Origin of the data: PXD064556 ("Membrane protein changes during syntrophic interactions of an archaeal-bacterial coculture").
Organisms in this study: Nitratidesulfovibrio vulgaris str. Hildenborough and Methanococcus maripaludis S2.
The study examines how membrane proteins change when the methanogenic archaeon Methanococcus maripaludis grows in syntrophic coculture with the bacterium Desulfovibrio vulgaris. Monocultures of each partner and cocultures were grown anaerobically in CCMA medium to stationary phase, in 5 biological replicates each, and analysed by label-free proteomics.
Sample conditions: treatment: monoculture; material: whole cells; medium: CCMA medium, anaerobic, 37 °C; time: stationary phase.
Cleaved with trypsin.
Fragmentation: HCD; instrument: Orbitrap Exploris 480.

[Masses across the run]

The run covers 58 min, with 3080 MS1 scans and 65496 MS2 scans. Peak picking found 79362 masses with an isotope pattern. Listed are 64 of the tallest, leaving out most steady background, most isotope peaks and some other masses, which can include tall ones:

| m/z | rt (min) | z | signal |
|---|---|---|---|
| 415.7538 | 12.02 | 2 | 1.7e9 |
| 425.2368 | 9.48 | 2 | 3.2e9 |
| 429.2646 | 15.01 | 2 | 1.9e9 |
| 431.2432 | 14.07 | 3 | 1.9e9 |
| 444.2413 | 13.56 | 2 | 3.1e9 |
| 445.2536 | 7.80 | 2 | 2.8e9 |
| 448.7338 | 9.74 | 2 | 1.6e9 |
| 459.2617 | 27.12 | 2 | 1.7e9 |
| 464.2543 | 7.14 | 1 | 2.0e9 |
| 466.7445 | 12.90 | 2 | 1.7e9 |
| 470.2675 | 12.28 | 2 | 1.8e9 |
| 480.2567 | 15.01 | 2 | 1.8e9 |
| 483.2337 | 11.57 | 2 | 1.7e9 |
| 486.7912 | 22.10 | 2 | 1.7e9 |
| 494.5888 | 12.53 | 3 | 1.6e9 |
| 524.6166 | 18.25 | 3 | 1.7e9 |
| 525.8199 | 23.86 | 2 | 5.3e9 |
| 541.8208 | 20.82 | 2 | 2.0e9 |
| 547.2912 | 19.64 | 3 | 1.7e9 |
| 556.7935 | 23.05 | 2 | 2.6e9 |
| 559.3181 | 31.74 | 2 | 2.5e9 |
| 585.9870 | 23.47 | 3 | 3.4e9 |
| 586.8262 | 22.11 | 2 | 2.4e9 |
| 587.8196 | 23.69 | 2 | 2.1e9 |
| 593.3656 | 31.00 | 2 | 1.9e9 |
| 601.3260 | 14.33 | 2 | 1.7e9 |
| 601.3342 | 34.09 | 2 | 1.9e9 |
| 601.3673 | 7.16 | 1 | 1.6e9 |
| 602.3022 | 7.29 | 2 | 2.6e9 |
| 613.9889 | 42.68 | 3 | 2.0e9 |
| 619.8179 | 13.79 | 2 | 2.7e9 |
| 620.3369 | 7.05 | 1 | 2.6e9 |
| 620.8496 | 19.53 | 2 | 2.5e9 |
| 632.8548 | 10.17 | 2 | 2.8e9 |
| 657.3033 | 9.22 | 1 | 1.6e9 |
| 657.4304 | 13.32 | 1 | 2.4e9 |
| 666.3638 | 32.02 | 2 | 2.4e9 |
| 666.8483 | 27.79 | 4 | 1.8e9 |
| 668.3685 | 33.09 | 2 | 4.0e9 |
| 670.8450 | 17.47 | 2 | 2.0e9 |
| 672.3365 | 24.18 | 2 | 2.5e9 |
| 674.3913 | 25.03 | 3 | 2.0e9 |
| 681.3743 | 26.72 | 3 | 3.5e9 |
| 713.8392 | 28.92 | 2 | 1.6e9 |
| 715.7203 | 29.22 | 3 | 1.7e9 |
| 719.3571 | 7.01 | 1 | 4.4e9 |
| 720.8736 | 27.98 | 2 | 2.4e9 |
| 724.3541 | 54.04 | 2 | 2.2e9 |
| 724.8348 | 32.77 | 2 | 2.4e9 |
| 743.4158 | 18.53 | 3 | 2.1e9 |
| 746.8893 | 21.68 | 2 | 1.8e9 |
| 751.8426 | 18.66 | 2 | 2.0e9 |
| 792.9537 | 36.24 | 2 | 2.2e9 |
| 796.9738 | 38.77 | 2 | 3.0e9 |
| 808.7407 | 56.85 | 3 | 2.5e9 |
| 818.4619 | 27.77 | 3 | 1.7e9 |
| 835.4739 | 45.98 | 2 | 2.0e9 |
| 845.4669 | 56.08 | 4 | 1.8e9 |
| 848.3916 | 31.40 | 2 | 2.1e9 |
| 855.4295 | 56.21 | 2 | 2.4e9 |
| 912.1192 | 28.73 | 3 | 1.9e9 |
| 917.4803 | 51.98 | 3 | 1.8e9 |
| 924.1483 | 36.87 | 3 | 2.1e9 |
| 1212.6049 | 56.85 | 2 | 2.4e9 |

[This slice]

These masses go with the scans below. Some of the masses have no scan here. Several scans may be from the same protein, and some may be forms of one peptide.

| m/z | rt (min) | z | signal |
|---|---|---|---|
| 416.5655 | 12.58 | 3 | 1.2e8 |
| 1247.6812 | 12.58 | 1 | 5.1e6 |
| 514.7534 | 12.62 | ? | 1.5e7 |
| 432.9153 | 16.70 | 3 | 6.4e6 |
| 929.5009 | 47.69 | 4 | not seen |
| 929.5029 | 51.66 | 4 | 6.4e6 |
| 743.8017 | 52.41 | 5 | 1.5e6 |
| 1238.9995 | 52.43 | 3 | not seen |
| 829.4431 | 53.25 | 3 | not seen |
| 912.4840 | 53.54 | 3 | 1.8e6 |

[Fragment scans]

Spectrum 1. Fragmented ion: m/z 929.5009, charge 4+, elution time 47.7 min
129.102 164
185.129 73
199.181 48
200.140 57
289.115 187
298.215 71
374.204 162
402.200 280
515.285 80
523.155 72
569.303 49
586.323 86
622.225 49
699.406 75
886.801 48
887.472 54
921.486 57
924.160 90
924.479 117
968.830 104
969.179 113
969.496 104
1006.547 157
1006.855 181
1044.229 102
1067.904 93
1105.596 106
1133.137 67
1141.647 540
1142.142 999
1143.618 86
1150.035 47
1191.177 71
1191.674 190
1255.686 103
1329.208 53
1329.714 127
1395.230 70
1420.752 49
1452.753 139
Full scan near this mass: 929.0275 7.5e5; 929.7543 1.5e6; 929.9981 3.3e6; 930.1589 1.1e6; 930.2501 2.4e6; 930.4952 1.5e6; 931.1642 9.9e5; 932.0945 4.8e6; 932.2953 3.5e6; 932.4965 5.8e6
Peptide call: SSNIIALIDMM(ox)EVPAVQLQEIRDKIRDQMTLK
Chance of being right: 65%
Close rivals: SSNIIALIDM(ox)MEVPAVQLQEIRDKIRDQMTLK (prob. 20%)
The site of the modification is ambiguous.
From: Large ribosomal subunit protein uL10 (rpl10, Q6M0L1)
Peak labels for the leading candidate: 1141.647 -> y19++ | 1191.177 -> y20++ | 1255.686 -> y21++ | 1329.208 -> y22++ | 289.115 -> b3 | 402.200 -> b4 | 515.285 -> b5 | 586.323 -> b6 | 699.406 -> b7 | 129.102 -> y1-H2O | 1133.137 -> y19-NH3++ | 569.303 -> b6-NH3 | 374.204 -> a4 | 298.215 -> int(IIA) | 523.155 -> int(DMM(ox)E) | 1142.142 -> y19++ M+1 | 1191.674 -> y20++ M+1 | 1329.714 -> y22++ M+1

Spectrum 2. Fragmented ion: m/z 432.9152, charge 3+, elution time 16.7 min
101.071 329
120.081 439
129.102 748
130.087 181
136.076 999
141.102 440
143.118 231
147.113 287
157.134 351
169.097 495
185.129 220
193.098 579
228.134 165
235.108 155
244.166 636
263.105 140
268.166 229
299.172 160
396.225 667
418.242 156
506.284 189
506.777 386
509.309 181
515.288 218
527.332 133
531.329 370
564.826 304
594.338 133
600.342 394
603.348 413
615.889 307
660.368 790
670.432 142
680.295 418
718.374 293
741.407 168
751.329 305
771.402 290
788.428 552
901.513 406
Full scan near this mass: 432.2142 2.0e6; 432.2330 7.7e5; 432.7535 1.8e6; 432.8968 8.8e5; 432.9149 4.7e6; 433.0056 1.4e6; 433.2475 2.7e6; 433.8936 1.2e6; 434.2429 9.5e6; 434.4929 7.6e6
Peptide call: PAVQLQEIRDK
Chance of being right: 99%
From: Large ribosomal subunit protein uL10 (rpl10, Q6M0L1)
Peak labels: 147.113 -> y1 | 418.242 -> y3 | 531.329 -> y4 | 660.368 -> y5 | 788.428 -> y6 | 901.513 -> y7 | 515.288 -> y8++ | 564.826 -> y9++ | 600.342 -> y10++ | 169.097 -> b2 | 268.166 -> b3 | 396.225 -> b4 | 509.309 -> b5 | 129.102 -> y1-H2O | 130.087 -> y1-NH3 | 771.402 -> y6-NH3 | 506.284 -> y8-H2O++ | 506.777 -> y8-NH3++ | 141.102 -> a2 | 228.134 -> int(VQ) | 299.172 -> int(AVQ) | 101.071 -> imm. Q

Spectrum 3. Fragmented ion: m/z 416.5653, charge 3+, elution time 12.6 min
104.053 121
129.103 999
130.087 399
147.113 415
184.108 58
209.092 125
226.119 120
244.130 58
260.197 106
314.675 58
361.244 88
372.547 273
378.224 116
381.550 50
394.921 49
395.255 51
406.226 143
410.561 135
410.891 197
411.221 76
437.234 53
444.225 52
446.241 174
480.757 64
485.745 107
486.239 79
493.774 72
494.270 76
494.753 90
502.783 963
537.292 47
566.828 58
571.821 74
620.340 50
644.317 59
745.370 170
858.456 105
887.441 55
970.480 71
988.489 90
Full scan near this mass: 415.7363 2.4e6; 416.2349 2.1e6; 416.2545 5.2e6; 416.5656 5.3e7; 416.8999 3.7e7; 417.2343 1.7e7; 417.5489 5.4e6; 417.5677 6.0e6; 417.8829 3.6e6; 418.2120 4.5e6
Peptide call: DKIRDQMTLK
Chance of being right: 99%
From: Large ribosomal subunit protein uL10 (rpl10, Q6M0L1)
Peak labels: 147.113 -> y1 | 260.197 -> y2 | 361.244 -> y3 | 620.340 -> y5 | 446.241 -> y7++ | 502.783 -> y8++ | 566.828 -> y9++ | 378.224 -> y9+++ | 244.130 -> b2 | 314.675 -> b5++ | 887.441 -> b7 | 444.225 -> b7++ | 988.489 -> b8 | 494.753 -> b8++ | 129.103 -> y1-H2O | 130.087 -> y1-NH3 | 437.234 -> y7-H2O++ | 493.774 -> y8-H2O++ | 494.270 -> y8-NH3++ | 226.119 -> b2-H2O | 970.480 -> b8-H2O | 485.745 -> b8-H2O++ | 486.239 -> b8-NH3++ | 410.561 -> precursor-H2O+++ | 410.891 -> precursor-NH3+++ | 104.053 -> imm. M

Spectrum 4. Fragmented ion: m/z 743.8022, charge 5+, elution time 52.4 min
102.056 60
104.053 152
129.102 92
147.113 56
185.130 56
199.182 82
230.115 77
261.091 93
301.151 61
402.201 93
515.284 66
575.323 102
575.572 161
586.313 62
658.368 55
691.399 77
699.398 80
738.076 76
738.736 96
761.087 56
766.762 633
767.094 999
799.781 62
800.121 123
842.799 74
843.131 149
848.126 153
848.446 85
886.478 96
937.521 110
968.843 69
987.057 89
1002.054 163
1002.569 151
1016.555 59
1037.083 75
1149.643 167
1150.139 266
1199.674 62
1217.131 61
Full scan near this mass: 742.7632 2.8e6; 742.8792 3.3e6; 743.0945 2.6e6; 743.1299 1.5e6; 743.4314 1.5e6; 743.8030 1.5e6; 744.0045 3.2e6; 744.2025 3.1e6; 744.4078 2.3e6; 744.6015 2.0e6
Peptide call: SSNIIALIDMMEVPAVQLQEIRDKIRDQM(ox)TLK
Chance of being right: 85%
Close rivals: anything else (prob. 15%)
From: Large ribosomal subunit protein uL10 (rpl10, Q6M0L1)
Peak labels: 147.113 -> y1 | 1149.643 -> y19++ | 766.762 -> y19+++ | 799.781 -> y20+++ | 842.799 -> y21+++ | 886.478 -> y22+++ | 402.201 -> b4 | 515.284 -> b5 | 586.313 -> b6 | 699.398 -> b7 | 129.102 -> y1-H2O | 1199.674 -> y10-CH4SO | 102.056 -> imm. E | 104.053 -> imm. M | 767.094 -> y19+++ M+1 | 800.121 -> y20+++ M+1 | 843.131 -> y21+++ M+1 | 1150.139 -> y19++ M+1

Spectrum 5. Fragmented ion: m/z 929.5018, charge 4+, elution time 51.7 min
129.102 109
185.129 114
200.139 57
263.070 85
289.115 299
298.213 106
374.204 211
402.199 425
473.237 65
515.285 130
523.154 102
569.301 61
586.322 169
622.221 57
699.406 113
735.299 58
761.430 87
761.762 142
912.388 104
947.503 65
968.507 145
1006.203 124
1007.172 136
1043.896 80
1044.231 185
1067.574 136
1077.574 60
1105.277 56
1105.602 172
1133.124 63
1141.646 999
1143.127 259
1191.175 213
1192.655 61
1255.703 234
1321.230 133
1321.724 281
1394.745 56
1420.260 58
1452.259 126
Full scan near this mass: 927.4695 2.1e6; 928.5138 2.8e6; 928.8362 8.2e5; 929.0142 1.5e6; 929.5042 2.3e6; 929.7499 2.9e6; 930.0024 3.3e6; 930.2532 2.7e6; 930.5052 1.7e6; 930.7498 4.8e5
The same neutral mass as scan 4, at another charge. A modification may sit on another residue here, which would move the fragments between the two sites. Shared peaks include that scan's b4, b5, b6 and b7.
Peptide call: SSNIIALIDM(ox)MEVPAVQLQEIRDKIRDQMTLK
Chance of being right: 70%
Close rivals: SSNIIALIDMM(ox)EVPAVQLQEIRDKIRDQMTLK (prob. 20%)
The site of the modification is ambiguous.
From: Large ribosomal subunit protein uL10 (rpl10, Q6M0L1)
Peak labels for the leading candidate: 1141.646 -> y19++ | 761.430 -> y19+++ | 1191.175 -> y20++ | 1255.703 -> y21++ | 1321.230 -> y22++ | 1394.745 -> y23++ | 1452.259 -> y24++ | 968.507 -> y24+++ | 1006.203 -> y25+++ | 1043.896 -> y26+++ | 1067.574 -> y27+++ | 1105.277 -> y28+++ | 289.115 -> b3 | 402.199 -> b4 | 515.285 -> b5 | 586.322 -> b6 | 699.406 -> b7 | 129.102 -> y1-H2O | 1133.124 -> y19-NH3++ | 1420.260 -> y24-CH4SO++ | 569.301 -> b6-NH3 | 374.204 -> a4 | 185.129 -> int(IA) | 263.070 -> int(DM(ox)) | 298.213 -> int(IIA) | 523.154 -> int(DM(ox)ME) | 761.762 -> y19+++ M+1 | 1044.231 -> y26+++ M+1 | 1105.602 -> y28+++ M+1 | 1321.724 -> y22++ M+1

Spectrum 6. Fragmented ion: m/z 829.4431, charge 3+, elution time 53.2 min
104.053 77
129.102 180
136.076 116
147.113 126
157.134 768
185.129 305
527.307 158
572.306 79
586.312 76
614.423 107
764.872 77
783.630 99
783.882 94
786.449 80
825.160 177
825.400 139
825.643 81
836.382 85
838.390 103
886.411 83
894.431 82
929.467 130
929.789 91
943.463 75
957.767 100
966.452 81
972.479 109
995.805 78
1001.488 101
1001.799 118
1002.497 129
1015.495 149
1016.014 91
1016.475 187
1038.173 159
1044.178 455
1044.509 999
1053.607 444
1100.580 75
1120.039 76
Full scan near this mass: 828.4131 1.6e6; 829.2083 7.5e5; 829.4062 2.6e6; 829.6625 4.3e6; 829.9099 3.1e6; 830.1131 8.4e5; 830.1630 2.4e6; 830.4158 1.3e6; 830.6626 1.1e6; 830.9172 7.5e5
Peptide call: SSNIIALIDMM(ox)EVPAVQLQEIR
Chance of being right: 30%
Close rivals: SSNIIALIDM(ox)MEVPAVQLQEIR (prob. 30%); anything else (prob. 40%)
The site of the modification is ambiguous.
From: Large ribosomal subunit protein uL10 (rpl10, Q6M0L1), if the peptide is right
Peak labels for the leading candidate: 786.449 -> y6 | 1053.607 -> y9 | 527.307 -> y9++ | 586.312 -> b6 | 104.053 -> imm. M

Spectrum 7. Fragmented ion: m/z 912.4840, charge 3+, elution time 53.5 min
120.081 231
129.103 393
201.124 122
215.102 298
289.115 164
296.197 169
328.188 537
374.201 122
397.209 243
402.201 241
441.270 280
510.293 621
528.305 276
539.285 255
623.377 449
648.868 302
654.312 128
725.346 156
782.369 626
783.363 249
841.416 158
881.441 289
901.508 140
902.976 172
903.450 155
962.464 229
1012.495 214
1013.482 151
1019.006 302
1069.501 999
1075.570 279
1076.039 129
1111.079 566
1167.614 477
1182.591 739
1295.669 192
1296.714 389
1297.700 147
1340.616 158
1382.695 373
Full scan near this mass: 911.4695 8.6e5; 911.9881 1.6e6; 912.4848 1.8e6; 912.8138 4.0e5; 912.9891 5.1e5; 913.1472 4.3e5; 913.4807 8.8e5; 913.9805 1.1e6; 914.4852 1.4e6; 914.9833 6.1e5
Peptide call: SSNIIALIDMMEVPAVQLQEIRDK plus a sodium ion in place of a proton (+21.982 Da), site not determined
Chance of being right: 40%
Close rivals: anything else (prob. 60%)
From: Large ribosomal subunit protein uL10 (rpl10, Q6M0L1), if the peptide is right
Peak labels: 901.508 -> y7 | 1296.714 -> y11 | 648.868 -> y11++ | 962.464 -> y16++ | 1019.006 -> y17++ | 1075.570 -> y18++ | 1111.079 -> y19++ | 1167.614 -> y20++ | 289.115 -> b3 | 402.201 -> b4 | 1340.616 -> b12 | 129.103 -> y1-H2O | 374.201 -> a4

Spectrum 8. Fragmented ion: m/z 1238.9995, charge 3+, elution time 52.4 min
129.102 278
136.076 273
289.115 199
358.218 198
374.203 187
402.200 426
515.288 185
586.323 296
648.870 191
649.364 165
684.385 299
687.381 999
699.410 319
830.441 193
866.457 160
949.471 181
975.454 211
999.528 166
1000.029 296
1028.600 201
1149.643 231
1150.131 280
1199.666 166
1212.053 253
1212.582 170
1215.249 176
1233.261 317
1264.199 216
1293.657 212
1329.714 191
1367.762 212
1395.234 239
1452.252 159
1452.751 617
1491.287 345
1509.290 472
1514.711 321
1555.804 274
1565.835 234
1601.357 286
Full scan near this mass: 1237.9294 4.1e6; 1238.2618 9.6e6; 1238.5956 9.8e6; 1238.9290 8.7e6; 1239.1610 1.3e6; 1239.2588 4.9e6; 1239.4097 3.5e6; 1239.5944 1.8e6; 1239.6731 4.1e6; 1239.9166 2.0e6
The same neutral mass as scan 4, in a different charge state and at about the same time. Shared peaks include scan 4's b4, b5, b6, b7 and y19++.
Peptide call: SSNIIALIDMMEVPAVQLQEIRDKIRDQM(ox)TLK
Chance of being right: 55%
Close rivals: anything else (prob. 45%)
From: Large ribosomal subunit protein uL10 (rpl10, Q6M0L1), if the peptide is right
Peak labels: 1149.643 -> y19++ | 1452.252 -> y24++ | 289.115 -> b3 | 402.200 -> b4 | 515.288 -> b5 | 586.323 -> b6 | 699.410 -> b7 | 129.102 -> y1-H2O | 374.203 -> a4

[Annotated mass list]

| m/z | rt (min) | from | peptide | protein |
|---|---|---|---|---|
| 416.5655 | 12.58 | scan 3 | DKIRDQMTLK | rpl10 |
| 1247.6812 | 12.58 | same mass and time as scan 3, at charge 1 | DKIRDQMTLK | rpl10 |
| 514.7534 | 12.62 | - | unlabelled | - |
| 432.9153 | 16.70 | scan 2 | PAVQLQEIRDK | rpl10 |
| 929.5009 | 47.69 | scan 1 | SSNIIALIDMM(ox)EVPAVQLQEIRDKIRDQMTLK (site uncertain) | rpl10 |
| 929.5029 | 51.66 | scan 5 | SSNIIALIDM(ox)MEVPAVQLQEIRDKIRDQMTLK (site uncertain) | rpl10 |
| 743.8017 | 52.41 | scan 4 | SSNIIALIDMMEVPAVQLQEIRDKIRDQM(ox)TLK | rpl10 |
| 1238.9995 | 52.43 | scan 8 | SSNIIALIDMMEVPAVQLQEIRDKIRDQM(ox)TLK (uncertain) | rpl10, if the peptide is right |
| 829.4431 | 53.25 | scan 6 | SSNIIALIDMM(ox)EVPAVQLQEIR (only a guess) | rpl10, if the peptide is right |
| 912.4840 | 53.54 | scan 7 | SSNIIALIDMMEVPAVQLQEIRDK with a sodium ion in place of a proton (+21.982 Da) (unlocalised) (only a guess) | rpl10, if the peptide is right |

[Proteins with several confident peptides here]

- Scans 1, 2, 3, 4 and 5: 3 peptides of Large ribosomal subunit protein uL10 (rpl10, Q6M0L1). These scans cover residues 27-58 of its 335 residues. Scans 6, 7 and 8 may belong here too.